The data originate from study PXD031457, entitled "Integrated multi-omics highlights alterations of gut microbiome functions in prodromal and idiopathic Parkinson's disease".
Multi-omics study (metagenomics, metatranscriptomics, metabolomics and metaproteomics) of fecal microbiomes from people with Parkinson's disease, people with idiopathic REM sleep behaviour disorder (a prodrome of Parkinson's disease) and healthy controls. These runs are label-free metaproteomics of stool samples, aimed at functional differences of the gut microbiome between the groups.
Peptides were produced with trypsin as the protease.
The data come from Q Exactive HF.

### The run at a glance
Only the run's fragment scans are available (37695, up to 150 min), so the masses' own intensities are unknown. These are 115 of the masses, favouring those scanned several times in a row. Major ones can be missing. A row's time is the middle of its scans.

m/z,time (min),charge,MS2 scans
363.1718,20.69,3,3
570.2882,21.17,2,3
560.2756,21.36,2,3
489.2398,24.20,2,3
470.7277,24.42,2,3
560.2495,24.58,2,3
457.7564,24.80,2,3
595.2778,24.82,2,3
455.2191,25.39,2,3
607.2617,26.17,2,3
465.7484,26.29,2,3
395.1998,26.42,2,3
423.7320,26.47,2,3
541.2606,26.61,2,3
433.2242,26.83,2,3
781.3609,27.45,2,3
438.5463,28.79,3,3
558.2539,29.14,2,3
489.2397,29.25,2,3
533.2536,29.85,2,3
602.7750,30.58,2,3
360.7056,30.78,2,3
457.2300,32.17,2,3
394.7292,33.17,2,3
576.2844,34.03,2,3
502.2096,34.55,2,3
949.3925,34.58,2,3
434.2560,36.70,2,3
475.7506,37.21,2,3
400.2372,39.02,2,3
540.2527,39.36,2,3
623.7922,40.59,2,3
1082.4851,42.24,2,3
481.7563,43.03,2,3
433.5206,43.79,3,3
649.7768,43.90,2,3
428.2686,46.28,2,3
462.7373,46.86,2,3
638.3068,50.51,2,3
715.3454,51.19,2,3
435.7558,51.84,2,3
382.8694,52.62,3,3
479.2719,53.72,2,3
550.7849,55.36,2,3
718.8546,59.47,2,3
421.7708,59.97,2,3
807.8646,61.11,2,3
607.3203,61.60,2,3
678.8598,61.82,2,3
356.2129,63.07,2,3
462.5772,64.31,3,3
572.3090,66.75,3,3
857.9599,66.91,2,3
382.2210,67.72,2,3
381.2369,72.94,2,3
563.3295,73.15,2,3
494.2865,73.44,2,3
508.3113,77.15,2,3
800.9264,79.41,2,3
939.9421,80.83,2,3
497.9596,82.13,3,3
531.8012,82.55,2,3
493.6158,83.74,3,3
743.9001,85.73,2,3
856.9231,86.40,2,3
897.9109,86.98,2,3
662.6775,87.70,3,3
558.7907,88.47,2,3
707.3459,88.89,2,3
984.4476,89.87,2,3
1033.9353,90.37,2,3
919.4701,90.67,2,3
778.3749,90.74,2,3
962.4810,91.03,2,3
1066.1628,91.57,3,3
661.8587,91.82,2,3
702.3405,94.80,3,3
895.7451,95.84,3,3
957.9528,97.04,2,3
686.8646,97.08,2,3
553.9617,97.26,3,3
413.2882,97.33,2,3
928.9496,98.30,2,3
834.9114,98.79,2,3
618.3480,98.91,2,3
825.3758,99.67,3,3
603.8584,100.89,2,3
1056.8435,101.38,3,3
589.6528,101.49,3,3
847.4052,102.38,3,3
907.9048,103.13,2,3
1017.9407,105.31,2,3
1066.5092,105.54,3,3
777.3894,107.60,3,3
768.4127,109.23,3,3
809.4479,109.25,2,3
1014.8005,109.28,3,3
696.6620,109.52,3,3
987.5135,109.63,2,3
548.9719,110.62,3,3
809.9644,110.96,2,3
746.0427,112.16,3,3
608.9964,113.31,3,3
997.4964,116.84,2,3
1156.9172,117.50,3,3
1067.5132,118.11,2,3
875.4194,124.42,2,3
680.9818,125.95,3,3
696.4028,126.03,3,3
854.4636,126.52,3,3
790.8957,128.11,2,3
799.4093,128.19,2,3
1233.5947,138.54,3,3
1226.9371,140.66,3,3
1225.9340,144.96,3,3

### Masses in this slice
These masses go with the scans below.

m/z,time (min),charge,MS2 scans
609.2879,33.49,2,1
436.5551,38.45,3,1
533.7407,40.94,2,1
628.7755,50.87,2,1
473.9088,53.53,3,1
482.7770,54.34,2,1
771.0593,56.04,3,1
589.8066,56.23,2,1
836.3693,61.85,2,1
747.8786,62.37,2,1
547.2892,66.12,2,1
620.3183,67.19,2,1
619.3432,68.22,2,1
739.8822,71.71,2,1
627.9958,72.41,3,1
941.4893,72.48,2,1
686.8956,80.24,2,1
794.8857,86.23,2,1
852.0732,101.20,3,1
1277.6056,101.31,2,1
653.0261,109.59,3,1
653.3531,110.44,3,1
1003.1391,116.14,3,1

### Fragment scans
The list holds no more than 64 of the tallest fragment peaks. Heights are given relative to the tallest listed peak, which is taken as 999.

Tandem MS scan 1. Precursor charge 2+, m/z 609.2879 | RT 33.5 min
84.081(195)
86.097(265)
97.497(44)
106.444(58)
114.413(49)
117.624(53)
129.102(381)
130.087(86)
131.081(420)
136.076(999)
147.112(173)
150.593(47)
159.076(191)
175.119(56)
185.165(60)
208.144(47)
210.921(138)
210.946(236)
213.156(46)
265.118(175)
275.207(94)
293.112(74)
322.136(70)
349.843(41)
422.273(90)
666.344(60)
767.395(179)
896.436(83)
Peak assignments:
ion	m/z
immonium K-NH3	84.081
y1-H2O	129.102
y1-NH3	130.087
a2	131.081
immonium Y	136.076
y1	147.112
b2	159.076
YE-CO internal	265.118
y2	275.207
YE internal	293.112
b3	322.136
y3	422.273
y5	666.344
y6	767.395
y7	896.436
Top candidate: SAYETDEFKK
ID confidence: near certain, 99%
Alternative assignments: none

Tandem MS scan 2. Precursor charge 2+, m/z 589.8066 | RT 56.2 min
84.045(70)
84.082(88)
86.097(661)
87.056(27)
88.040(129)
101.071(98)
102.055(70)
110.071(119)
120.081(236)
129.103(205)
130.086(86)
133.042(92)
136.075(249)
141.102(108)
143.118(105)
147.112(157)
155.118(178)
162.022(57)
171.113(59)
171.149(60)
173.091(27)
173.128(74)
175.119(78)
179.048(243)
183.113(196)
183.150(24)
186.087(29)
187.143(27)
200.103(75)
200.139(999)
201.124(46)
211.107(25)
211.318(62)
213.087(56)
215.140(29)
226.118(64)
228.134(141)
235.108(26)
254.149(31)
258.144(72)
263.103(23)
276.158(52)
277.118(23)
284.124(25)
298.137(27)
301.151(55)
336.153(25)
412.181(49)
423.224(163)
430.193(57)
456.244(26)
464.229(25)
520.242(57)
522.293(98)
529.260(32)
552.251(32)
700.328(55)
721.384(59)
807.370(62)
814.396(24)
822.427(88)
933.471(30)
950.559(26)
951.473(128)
Peak assignments:
ion	m/z
immonium E-H2O	84.045
immonium K-NH3	84.082
immonium L/I	86.097
a1	87.056
immonium Q	101.071
immonium E	102.055
immonium F	120.081
y1-H2O	129.103
y1-NH3	130.086
y1	147.112
TA internal	173.091
AQ internal	200.103
a2	200.139
b2-NH3	211.107
b2	228.134
y2-H2O	258.144
y2	276.158
FE internal	277.118
TAQ internal	301.151
y3	423.224
ETAQ internal	430.193
y4	522.293
b5	529.260
y6	721.384
y7	822.427
y8-H2O	933.471
y8	951.473
Top candidate: NIETAQVFEK
ID confidence: near certain, 99%
Alternative assignments: none

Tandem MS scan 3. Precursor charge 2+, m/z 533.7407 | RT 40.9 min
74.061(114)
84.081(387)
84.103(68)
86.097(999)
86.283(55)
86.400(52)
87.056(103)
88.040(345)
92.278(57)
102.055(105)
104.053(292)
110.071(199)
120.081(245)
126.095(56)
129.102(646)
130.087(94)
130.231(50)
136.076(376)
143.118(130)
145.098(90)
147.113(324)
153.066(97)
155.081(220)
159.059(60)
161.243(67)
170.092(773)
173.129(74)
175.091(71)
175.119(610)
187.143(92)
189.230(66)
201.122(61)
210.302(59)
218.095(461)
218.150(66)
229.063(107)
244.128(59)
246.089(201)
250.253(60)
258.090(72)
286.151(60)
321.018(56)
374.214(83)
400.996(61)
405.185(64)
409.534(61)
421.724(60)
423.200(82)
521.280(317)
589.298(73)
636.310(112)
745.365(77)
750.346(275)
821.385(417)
Peak assignments:
ion	m/z
a1	87.056
immonium D	88.040
immonium M	104.053
immonium F	120.081
y1	175.119
a2	218.095
b2-NH3	229.063
b2	246.089
y2-NH3	286.151
y3	374.214
y4	521.280
y5	636.310
y6	750.346
y7	821.385
Top candidate: NMANDFAQR
ID confidence: near certain, 99%
Alternative assignments: none

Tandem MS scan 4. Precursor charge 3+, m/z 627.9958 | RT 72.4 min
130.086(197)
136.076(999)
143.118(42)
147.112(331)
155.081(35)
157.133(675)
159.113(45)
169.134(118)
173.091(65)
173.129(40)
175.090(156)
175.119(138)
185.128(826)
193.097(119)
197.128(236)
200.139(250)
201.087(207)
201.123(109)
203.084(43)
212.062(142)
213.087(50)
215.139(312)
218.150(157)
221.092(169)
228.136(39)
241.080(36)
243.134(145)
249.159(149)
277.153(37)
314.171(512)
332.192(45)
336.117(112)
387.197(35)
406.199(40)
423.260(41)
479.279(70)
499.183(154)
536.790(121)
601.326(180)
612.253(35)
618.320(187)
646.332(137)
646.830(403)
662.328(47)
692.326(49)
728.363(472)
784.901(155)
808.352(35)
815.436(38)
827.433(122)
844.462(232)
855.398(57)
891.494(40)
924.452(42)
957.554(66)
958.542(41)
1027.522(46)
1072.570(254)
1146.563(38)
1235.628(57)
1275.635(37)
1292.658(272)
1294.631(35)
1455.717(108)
Peak assignments:
ion	m/z
y1-NH3	130.086
immonium Y	136.076
y1	147.112
AT-H2O internal	155.081
a2	157.133
AT internal	173.091
b2	185.128
YG-CO internal	193.097
y2-H2O	200.139
AE internal	201.087
y2-NH3	201.123
EI-CO internal	215.139
y2	218.150
YG internal	221.092
EI internal	243.134
IY-CO internal	249.159
IY internal	277.153
b3	314.171
y3	332.192
GYD internal	336.117
EIY internal	406.199
y9++	479.279
YGYD internal	499.183
y10++	536.790
y6	601.326
y11++	618.320
y12++	646.830
y13++	728.363
y14++	784.901
y8-NH3	827.433
y8	844.462
y9	957.554
y10	1072.570
y11	1235.628
y12-NH3	1275.635
y12	1292.658
y13	1455.717
Top candidate: LAEIYGYDISRPATNAK
ID confidence: near certain, 99%
Alternative assignments: none

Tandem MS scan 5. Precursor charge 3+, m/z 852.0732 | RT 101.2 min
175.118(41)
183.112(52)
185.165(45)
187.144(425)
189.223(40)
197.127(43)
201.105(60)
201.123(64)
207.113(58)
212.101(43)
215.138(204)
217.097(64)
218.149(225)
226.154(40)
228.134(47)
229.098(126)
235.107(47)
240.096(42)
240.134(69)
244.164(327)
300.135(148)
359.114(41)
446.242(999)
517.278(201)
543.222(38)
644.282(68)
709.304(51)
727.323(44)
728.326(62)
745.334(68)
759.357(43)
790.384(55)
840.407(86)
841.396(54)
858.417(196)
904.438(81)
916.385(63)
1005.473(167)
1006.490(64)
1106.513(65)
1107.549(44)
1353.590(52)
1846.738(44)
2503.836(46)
Peak assignments:
ion	m/z
a2	187.144
b2-H2O	197.127
PM-CO internal	201.105
y2-NH3	201.123
b2	215.138
y2	218.149
NI internal	228.134
PM internal	229.098
APM internal	300.135
y4	446.242
y5	517.278
b7-H2O	727.323
b7-H2O iso1	728.326
b7	745.334
y7	790.384
b8-H2O	840.407
b8-NH3	841.396
b8	858.417
y8	904.438
y9	1005.473
y12	1353.590
Top candidate: TLTAEDNIISAASC(+57.02)TTNC(+57.02)LAPMAK selected as M+1
ID confidence: very likely, 90%
Alternative assignments: none

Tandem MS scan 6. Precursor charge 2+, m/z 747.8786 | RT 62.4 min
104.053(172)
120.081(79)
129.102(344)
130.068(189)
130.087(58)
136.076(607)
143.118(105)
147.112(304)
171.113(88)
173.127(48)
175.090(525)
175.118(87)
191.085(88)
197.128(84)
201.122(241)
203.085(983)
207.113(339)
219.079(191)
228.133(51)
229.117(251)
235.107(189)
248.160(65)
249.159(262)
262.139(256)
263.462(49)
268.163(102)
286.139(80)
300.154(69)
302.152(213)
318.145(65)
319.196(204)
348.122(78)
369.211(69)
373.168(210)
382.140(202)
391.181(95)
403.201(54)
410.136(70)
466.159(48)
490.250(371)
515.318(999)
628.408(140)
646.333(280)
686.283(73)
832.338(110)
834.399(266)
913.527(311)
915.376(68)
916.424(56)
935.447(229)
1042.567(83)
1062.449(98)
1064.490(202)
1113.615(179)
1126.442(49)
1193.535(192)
Peak assignments:
ion	m/z
immonium M	104.053
y1-H2O	129.102
y1-NH3	130.087
immonium Y	136.076
y1	147.112
a2	207.113
b2	235.107
y2	248.160
PVA internal	268.163
GEV internal	286.139
b3-CH4SO	318.145
y3	319.196
M(+15.99)AE internal	348.122
PVAT internal	369.211
b3	382.140
y5	515.318
y6	628.408
y9	913.527
y10	1042.567
y11	1113.615
Top candidate: AYM(+15.99)AEGEVLPVATK
ID confidence: near certain, 99%
Alternative assignments: none
Looks chimeric with: MAVEETGMGVVEDK (2+), giving b2 203.085, y2 262.139, b3 302.152, y3 391.181, y4 490.250, y8 834.399, y9 935.447, y10 1064.490, y11 1193.535

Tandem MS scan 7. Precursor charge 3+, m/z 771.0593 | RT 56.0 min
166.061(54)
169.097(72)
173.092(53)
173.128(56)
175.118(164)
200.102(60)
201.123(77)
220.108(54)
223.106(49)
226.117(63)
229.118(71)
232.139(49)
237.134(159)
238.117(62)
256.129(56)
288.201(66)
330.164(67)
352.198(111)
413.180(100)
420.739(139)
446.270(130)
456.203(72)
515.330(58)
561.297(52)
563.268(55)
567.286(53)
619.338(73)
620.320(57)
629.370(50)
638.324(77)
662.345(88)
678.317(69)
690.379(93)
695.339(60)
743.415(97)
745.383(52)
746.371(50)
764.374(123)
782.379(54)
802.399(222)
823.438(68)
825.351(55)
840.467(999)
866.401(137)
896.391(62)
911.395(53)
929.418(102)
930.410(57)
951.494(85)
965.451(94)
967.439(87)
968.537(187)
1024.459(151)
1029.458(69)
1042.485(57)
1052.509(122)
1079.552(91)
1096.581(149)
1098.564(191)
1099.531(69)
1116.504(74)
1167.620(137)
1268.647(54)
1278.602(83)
Peak assignments: none made
Top candidate: unknown
Some peaks fit a peptide that may have been co-isolated: TLHPDNM(+15.99)AAGPASYGM(+15.99)TDTLGR (3+), giving y1 175.118, y2 232.139, b3 352.198, y4 446.270, y5 561.297, y6 662.345, b6 678.317, b7 825.351, y8 866.401, b8 896.391, b10 1024.459, y10 1116.504

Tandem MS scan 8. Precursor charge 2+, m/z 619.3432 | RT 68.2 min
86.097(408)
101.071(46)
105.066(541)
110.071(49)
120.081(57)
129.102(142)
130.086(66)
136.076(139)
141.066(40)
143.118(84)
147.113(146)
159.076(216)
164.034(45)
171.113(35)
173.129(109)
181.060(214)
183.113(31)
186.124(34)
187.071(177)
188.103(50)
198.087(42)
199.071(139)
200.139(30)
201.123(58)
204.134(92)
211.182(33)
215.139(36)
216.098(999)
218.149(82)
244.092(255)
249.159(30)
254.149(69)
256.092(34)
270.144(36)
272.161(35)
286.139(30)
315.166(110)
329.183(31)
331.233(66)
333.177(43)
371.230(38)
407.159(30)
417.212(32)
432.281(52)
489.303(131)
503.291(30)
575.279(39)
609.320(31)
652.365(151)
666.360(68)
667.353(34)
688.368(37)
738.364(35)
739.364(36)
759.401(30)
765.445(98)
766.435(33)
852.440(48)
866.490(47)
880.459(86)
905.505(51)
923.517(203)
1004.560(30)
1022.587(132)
Peak assignments:
ion	m/z
immonium L/I	86.097
immonium Q	101.071
y1-H2O	129.102
y1-NH3	130.086
immonium Y	136.076
GT-H2O internal	141.066
y1	147.113
GT internal	159.076
a2	188.103
b2-H2O	198.087
b2-NH3	199.071
y2-H2O	200.139
y2-NH3	201.123
TL internal	215.139
b2	216.098
y2	218.149
GTL-H2O internal	254.149
GTL internal	272.161
b3	315.166
y3	331.233
VGTL internal	371.230
y4	432.281
y5	489.303
y6	652.365
y7	765.445
y8	866.490
y9-H2O	905.505
y9	923.517
y10	1022.587
Top candidate: SQVGTLYGTLAK
ID confidence: near certain, 99%
Alternative assignments: none

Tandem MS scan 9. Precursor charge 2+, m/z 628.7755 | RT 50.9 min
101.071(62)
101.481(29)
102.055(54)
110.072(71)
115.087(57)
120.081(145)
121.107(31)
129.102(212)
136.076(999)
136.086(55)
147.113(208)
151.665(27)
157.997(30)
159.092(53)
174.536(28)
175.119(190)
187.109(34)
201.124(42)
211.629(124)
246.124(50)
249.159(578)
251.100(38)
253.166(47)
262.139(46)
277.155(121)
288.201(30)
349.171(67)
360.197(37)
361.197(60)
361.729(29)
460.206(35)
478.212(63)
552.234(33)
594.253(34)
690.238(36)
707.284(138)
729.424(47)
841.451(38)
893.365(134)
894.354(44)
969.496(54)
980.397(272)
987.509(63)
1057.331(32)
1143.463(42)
Peak assignments:
ion	m/z
immonium E	102.055
y1-H2O	129.102
immonium Y	136.076
y1	147.113
immonium W	159.092
a2	249.159
y2	262.139
b2	277.155
y3	349.171
y4-H2O	460.206
y4	478.212
y6	707.284
y7	893.365
y8	980.397
y9	1143.463
Top candidate: LYSWNDESDK
ID confidence: near certain, 99%
Alternative assignments: none

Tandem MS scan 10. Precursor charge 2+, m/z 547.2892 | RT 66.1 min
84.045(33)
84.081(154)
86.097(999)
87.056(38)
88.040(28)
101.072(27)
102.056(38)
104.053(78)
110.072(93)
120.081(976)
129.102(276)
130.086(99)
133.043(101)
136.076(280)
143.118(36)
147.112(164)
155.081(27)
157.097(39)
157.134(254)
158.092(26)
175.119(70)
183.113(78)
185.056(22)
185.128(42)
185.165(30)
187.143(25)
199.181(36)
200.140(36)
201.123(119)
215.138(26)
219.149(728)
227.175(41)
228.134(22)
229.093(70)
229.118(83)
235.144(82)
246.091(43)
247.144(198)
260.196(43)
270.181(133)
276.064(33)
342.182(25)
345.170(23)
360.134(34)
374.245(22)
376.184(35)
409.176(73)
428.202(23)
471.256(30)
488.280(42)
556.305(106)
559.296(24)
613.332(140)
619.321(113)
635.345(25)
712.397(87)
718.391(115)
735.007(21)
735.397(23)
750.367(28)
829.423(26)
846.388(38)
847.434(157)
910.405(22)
Peak assignments:
ion	m/z
immonium E-H2O	84.045
immonium K-NH3	84.081
immonium L/I	86.097
immonium N	87.056
immonium E	102.056
immonium M	104.053
immonium F	120.081
y1-H2O	129.102
y1-NH3	130.086
y1	147.112
NL-CO internal	200.140
VE-CO internal	201.123
a2	219.149
NL internal	228.134
NN internal	229.093
VE internal	229.118
MN internal	246.091
b2	247.144
y2	260.196
MNN internal	360.134
y3	374.245
b3	376.184
y4-NH3	471.256
y4	488.280
y5	619.321
y6	718.391
y7-H2O	829.423
y7	847.434
Top candidate: FVEVMNNLK
ID confidence: near certain, 99%
Alternative assignments: none

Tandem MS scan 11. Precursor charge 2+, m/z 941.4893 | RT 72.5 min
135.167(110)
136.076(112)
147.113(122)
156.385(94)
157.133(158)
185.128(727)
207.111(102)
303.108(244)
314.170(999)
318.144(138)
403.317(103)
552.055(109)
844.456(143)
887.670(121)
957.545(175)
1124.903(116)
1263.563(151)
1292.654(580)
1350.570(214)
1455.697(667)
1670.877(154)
Same neutral mass as scan 4, at another charge and at about the same time. Shared peaks include that scan's b2, b3, y1, y8, y9 and y12.
Peak assignments:
ion	m/z
immonium Y	136.076
y1	147.113
a2	157.133
b2	185.128
b3	314.170
y8	844.456
y9	957.545
y12	1292.654
Top candidate: LAEIYGYDISRPATNAK
ID confidence: very likely, 90%
Alternative assignments: none

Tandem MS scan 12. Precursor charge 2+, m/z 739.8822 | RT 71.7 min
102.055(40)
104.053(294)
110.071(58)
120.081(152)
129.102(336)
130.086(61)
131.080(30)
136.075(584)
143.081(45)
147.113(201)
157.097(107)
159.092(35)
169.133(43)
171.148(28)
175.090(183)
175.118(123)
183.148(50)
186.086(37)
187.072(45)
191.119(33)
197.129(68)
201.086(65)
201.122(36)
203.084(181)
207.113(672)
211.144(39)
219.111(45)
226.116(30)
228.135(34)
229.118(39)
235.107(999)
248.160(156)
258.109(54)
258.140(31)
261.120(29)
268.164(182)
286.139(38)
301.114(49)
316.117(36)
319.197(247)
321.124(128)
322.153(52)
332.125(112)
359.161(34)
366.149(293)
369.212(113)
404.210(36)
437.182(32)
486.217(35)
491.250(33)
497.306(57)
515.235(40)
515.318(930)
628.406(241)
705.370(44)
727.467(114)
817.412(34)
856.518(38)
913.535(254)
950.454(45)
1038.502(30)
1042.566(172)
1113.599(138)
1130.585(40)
Against scan 6, the neutral mass is about 15.99 Da lighter. Shared peaks include scan 6's y1, y2, y3, y5, y6, y9, y10 and y11. Moved by the same mass: that scan's b3 to 366.149.
Peak assignments:
ion	m/z
immonium E	102.055
immonium M	104.053
y1-H2O	129.102
y1-NH3	130.086
immonium Y	136.075
y1	147.113
PV-CO internal	169.133
MA-CO internal	175.090
LP-CO internal	183.148
EG internal	187.072
PV internal	197.129
AE internal	201.086
EV-CO internal	201.122
MA internal	203.084
a2	207.113
LP internal	211.144
EV internal	229.118
b2	235.107
y2	248.160
AEG internal	258.109
PVA internal	268.164
GEV internal	286.139
y3	319.197
MAE internal	332.125
b3	366.149
PVAT internal	369.212
b4	437.182
y5-H2O	497.306
y5	515.318
y6	628.406
y7	727.467
y8	856.518
y9	913.535
y10	1042.566
y11	1113.599
Top candidate: AYMAEGEVLPVATK
ID confidence: near certain, 99%
Alternative assignments: none

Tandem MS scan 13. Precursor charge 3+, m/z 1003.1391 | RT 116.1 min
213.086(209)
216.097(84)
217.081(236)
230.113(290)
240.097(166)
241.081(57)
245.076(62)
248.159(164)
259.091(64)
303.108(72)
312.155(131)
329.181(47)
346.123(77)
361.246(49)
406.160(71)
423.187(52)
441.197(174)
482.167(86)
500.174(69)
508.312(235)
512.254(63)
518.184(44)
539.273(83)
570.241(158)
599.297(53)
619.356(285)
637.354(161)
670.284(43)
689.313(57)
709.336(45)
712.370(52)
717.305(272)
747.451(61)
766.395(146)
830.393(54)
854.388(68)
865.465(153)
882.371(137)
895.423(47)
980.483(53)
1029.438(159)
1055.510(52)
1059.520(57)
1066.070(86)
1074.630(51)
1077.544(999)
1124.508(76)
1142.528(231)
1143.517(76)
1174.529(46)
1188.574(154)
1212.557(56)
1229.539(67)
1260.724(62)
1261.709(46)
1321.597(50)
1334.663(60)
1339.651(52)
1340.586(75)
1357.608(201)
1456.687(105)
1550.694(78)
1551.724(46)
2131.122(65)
Peak assignments:
ion	m/z
PD internal	213.086
SQ internal	216.097
a2	217.081
EE-H2O internal	241.081
b2	245.076
y2	248.159
EE internal	259.091
PDV internal	312.155
LSQ internal	329.181
SEE internal	346.123
y3	361.246
EEF internal	406.160
PDVE internal	441.197
b4-H2O	500.174
y4	508.312
b4	518.184
y9++	539.273
PDVEE internal	570.241
y5-H2O	619.356
y5	637.354
b6-H2O	670.284
PDVEEF internal	717.305
y6	766.395
y7	865.465
b8	882.371
y8	980.483
b9	1029.438
y9-H2O	1059.520
y9	1077.544
b10-H2O	1124.508
b10	1142.528
y21++	1188.574
b11	1229.539
y11	1334.663
b12-NH3	1340.586
b12	1357.608
b13	1456.687
y13	1550.694
Top candidate: EDWSLGGHFLSQVSEEQPDVEEFITK selected as M+1
ID confidence: near certain, 99%
Alternative assignments: none

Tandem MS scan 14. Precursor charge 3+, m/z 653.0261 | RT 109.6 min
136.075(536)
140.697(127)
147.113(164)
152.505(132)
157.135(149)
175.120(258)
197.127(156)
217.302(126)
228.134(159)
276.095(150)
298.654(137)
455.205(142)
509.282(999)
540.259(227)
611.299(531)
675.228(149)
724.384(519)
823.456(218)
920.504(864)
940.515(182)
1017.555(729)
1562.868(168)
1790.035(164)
Peak assignments:
ion	m/z
y1	175.120
PV internal	197.127
GGL internal	228.134
y10++	509.282
y5	540.259
y6	611.299
y7	724.384
y8	823.456
y9	920.504
b11	940.515
y10	1017.555
Top candidate: TGGLGDVLGGLPPVLAGNGHR
ID confidence: very likely, 90%
Alternative assignments: none

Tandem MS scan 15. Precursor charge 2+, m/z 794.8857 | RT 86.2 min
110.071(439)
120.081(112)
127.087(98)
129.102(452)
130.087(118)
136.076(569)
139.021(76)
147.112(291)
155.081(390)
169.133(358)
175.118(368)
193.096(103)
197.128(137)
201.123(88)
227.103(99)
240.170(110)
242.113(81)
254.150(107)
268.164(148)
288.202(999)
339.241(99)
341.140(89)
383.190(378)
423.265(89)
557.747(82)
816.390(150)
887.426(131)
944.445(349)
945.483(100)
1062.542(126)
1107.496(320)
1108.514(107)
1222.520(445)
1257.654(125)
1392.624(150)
Peak assignments:
ion	m/z
PG-CO internal	127.087
immonium Y	136.076
PG internal	155.081
a2	169.133
y1	175.118
b2	197.128
b3	254.150
PGI internal	268.164
y2	288.202
PGID internal	383.190
y6	816.390
y7	887.426
y8	944.445
y9	1107.496
y10	1222.520
y12	1392.624
Top candidate: VPGIDYGAYYSDIR
ID confidence: near certain, 99%
Alternative assignments: none

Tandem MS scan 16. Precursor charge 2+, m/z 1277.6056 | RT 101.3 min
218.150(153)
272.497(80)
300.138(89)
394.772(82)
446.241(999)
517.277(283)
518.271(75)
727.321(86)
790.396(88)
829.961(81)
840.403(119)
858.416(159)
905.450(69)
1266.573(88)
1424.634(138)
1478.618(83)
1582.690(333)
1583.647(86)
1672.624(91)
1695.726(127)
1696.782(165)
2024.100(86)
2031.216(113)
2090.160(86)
Peak assignments:
ion	m/z
y2	218.150
APM internal	300.138
y4	446.241
y5	517.277
b7-H2O	727.321
y7	790.396
b8-H2O	840.403
b8	858.416
y11	1266.573
y13	1424.634
y14-NH3	1478.618
y15	1582.690
Top candidate: TLTAEDNIISAASC(+57.02)TTNC(+57.02)LAPMAK selected as M+1
ID confidence: very likely, 90%
Alternative assignments: none

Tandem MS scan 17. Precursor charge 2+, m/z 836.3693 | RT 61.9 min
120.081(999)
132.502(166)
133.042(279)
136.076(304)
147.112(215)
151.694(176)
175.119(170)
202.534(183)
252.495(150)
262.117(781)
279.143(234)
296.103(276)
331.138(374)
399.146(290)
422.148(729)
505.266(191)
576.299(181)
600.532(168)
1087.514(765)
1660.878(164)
Peak assignments:
ion	m/z
immonium F	120.081
immonium C(cam)	133.042
immonium Y	136.076
y1	147.112
b2	262.117
PDAD internal	399.146
b3	422.148
y4	505.266
y5	576.299
y10	1087.514
Top candidate: FNC(+57.02)YPDADLATEQK
ID confidence: very likely, 90%
Alternative assignments: none

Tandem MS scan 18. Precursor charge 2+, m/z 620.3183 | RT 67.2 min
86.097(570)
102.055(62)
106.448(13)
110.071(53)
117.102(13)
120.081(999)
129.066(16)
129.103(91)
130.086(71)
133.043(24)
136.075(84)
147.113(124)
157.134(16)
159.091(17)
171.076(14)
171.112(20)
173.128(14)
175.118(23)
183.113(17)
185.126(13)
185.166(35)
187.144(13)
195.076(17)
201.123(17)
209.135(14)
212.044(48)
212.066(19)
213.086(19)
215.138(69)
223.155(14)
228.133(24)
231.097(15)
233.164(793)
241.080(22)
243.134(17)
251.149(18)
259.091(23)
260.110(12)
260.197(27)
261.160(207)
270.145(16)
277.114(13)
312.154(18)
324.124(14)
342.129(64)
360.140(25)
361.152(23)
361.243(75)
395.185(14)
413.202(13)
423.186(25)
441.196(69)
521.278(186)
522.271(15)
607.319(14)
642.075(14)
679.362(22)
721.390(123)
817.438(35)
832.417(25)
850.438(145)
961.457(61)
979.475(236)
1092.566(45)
Peak assignments:
ion	m/z
immonium L/I	86.097
immonium E	102.055
immonium F	120.081
y1-H2O	129.103
y1-NH3	130.086
immonium C(cam)	133.043
y1	147.113
TV-CO internal	173.128
TV-H2O internal	183.113
TL-CO internal	187.144
TV internal	201.123
ET-H2O internal	213.086
TL internal	215.138
ET internal	231.097
a2	233.164
EE-H2O internal	241.080
LE internal	243.134
EE internal	259.091
y2	260.197
b2	261.160
EET-H2O internal	342.129
EET internal	360.140
TVC(+57.02) internal	361.152
y3	361.243
y4	521.278
y6	721.390
y7-H2O	832.417
y7	850.438
y8-H2O	961.457
y8	979.475
y9	1092.566
Top candidate: FLEETVC(+57.02)TLK
ID confidence: near certain, 99%
Alternative assignments: none

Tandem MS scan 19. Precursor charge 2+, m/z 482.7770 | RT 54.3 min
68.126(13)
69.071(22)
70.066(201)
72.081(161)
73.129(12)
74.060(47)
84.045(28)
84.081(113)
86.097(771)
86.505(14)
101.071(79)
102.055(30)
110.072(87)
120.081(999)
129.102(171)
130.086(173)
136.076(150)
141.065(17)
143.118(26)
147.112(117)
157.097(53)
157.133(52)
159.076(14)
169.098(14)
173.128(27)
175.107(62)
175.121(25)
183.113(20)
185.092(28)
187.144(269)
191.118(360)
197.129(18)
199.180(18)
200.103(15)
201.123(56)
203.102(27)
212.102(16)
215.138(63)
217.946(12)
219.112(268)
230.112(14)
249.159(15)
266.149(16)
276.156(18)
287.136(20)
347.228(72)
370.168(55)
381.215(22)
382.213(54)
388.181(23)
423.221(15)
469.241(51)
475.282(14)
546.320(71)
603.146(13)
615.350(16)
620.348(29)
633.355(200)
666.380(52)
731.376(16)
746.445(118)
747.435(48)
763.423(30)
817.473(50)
Peak assignments:
ion	m/z
immonium V	72.081
immonium T	74.060
immonium Q-NH3	84.045
immonium K-NH3	84.081
immonium L/I	86.097
immonium Q	101.071
immonium F	120.081
y1-H2O	129.102
y1-NH3	130.086
SA-H2O internal	141.065
y1	147.112
SA internal	159.076
IS-CO internal	173.128
IS-H2O internal	183.113
a2	191.118
AQ internal	200.103
IS internal	201.123
QT-H2O internal	212.102
b2	219.112
QT internal	230.112
SAQ internal	287.136
y3	347.228
SAQT internal	388.181
y4	475.282
y5	546.320
y6-H2O	615.350
y6	633.355
y7	746.445
y8	817.473
Top candidate: FAISAQTVK
ID confidence: near certain, 99%
Alternative assignments: none

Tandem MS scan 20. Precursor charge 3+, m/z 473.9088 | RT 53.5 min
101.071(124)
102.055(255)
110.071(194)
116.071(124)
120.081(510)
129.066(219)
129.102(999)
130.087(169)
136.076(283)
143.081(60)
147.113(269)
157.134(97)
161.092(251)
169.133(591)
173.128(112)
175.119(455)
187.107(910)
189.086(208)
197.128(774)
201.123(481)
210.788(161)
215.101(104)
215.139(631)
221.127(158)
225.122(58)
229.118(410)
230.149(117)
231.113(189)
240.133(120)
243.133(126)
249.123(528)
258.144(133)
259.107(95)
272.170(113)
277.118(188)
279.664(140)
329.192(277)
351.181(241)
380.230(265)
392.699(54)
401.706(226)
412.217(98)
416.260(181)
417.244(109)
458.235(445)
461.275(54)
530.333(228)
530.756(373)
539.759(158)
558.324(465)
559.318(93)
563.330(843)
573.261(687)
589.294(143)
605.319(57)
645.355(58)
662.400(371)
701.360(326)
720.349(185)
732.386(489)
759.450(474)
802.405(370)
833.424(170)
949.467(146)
Peak assignments:
ion	m/z
a1	102.055
immonium F	120.081
y1	175.119
a2	215.139
b2-H2O	225.122
b2	243.133
y2	272.170
y3	329.192
y6++	351.181
y7-H2O++	392.699
y7++	401.706
y4	458.235
y9-H2O++	530.756
y9++	539.759
y5	573.261
y10++	589.294
y6	701.360
y7	802.405
y8	949.467
Top candidate: EIVEFTKDEGPR
ID confidence: near certain, 99%
Alternative assignments: none

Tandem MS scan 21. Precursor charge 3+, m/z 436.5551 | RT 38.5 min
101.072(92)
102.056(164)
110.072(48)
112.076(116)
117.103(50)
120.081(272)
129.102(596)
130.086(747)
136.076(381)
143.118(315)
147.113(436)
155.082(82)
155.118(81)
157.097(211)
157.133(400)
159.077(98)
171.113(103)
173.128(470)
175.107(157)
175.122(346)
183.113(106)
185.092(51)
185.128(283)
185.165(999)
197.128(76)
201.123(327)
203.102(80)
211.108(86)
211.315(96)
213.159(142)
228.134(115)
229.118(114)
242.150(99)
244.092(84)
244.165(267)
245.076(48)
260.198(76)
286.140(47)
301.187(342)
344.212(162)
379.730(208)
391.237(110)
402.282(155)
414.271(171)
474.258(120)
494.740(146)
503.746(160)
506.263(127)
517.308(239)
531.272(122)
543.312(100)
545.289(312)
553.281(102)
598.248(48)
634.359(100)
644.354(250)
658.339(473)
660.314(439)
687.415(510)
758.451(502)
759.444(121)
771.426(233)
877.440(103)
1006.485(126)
Peak assignments:
ion	m/z
immonium E	102.056
y1-H2O	129.102
y1-NH3	130.086
y1	147.113
a2	175.107
b2-H2O	185.092
b2	203.102
y2	260.198
y3	391.237
y8-H2O++	494.740
y8++	503.746
y4	506.263
y9++	553.281
y5	634.359
y7	877.440
y8	1006.485
Top candidate: TTVENEKDMLK
ID confidence: near certain, 99%
Alternative assignments: none

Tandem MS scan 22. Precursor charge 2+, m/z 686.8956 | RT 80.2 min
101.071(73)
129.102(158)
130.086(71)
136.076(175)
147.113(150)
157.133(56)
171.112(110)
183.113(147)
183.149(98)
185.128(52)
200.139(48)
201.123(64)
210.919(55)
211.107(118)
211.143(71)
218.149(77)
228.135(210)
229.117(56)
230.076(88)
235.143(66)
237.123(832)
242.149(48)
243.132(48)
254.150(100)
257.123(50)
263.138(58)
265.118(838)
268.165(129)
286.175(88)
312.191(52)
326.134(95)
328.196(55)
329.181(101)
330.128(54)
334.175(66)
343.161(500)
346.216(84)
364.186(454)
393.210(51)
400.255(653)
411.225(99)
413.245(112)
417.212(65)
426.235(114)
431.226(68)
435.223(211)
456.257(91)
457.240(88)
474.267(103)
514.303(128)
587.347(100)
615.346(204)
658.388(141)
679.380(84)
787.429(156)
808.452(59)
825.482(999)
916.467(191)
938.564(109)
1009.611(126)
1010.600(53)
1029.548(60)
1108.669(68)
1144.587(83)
Peak assignments:
ion	m/z
y1-H2O	129.102
y1-NH3	130.086
immonium Y	136.076
y1	147.113
AL-CO internal	157.133
VA internal	171.112
LP-CO internal	183.149
AL internal	185.128
LP internal	211.143
YV-CO internal	235.143
a2	237.123
PGV internal	254.150
YV internal	263.138
b2	265.118
y3-NH3	286.175
PIT internal	312.191
ITN internal	329.181
YVA internal	334.175
b3	364.186
y4	400.255
y8++	413.245
b4-H2O	417.212
PITN internal	426.235
b4	435.223
y5	514.303
y6	615.346
y8-NH3	808.452
y8	825.482
y9	938.564
y10	1009.611
y11	1108.669
Top candidate: TYVALPITNPGVK
ID confidence: near certain, 99%
Alternative assignments: none
Looks chimeric with: LNDLEEALQQAK (2+), giving y2 218.149, b2 228.135, b3 343.161, y4 474.267, y5 587.347, y6 658.388, y7 787.429, y8 916.467, y10 1144.587

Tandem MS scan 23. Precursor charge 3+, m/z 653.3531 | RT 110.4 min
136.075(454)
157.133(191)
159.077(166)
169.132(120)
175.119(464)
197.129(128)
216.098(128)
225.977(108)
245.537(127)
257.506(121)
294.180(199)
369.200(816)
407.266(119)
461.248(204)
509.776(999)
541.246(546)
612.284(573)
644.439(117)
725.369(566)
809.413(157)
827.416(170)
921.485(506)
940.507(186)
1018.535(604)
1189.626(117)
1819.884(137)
Against scan 14, this peptide measures about 0.98 Da heavier. Shared peaks include scan 14's b11 and y1. Moved by the same mass: that scan's y5 to 541.246, y6 to 612.284, y7 to 725.369, y9 to 921.485, y10 to 1018.535.
Peak assignments:
ion	m/z
b2	159.077
PV-CO internal	169.132
y1	175.119
PV internal	197.129
b3	216.098
PPV internal	294.180
y3	369.200
LPPV internal	407.266
y9++	461.248
y10++	509.776
y5	541.246
y6	612.284
y7	725.369
b10-H2O	809.413
b10	827.416
y9	921.485
b11	940.507
y10	1018.535
Top candidate: TGGLGDVLGGLPPVLAGN(+0.98)GHR
ID confidence: near certain, 98%
Alternative assignments: none

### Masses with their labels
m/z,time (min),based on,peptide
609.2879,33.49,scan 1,SAYETDEFKK
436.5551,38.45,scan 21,TTVENEKDMLK
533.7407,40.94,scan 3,NMANDFAQR
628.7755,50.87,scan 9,LYSWNDESDK
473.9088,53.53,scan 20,EIVEFTKDEGPR
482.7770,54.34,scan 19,FAISAQTVK
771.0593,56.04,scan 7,not assigned
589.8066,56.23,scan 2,NIETAQVFEK
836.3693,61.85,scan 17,FNC(+57.02)YPDADLATEQK
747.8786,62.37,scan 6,AYM(+15.99)AEGEVLPVATK
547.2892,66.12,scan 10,FVEVMNNLK
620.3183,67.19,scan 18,FLEETVC(+57.02)TLK
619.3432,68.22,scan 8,SQVGTLYGTLAK
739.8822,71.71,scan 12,AYMAEGEVLPVATK
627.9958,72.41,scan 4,LAEIYGYDISRPATNAK
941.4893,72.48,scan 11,LAEIYGYDISRPATNAK
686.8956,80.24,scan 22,TYVALPITNPGVK
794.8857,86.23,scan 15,VPGIDYGAYYSDIR
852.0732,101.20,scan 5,TLTAEDNIISAASC(+57.02)TTNC(+57.02)LAPMAK selected as M+1
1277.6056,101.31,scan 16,TLTAEDNIISAASC(+57.02)TTNC(+57.02)LAPMAK selected as M+1
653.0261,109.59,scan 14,TGGLGDVLGGLPPVLAGNGHR
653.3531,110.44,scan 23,TGGLGDVLGGLPPVLAGN(+0.98)GHR
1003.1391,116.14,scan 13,EDWSLGGHFLSQVSEEQPDVEEFITK selected as M+1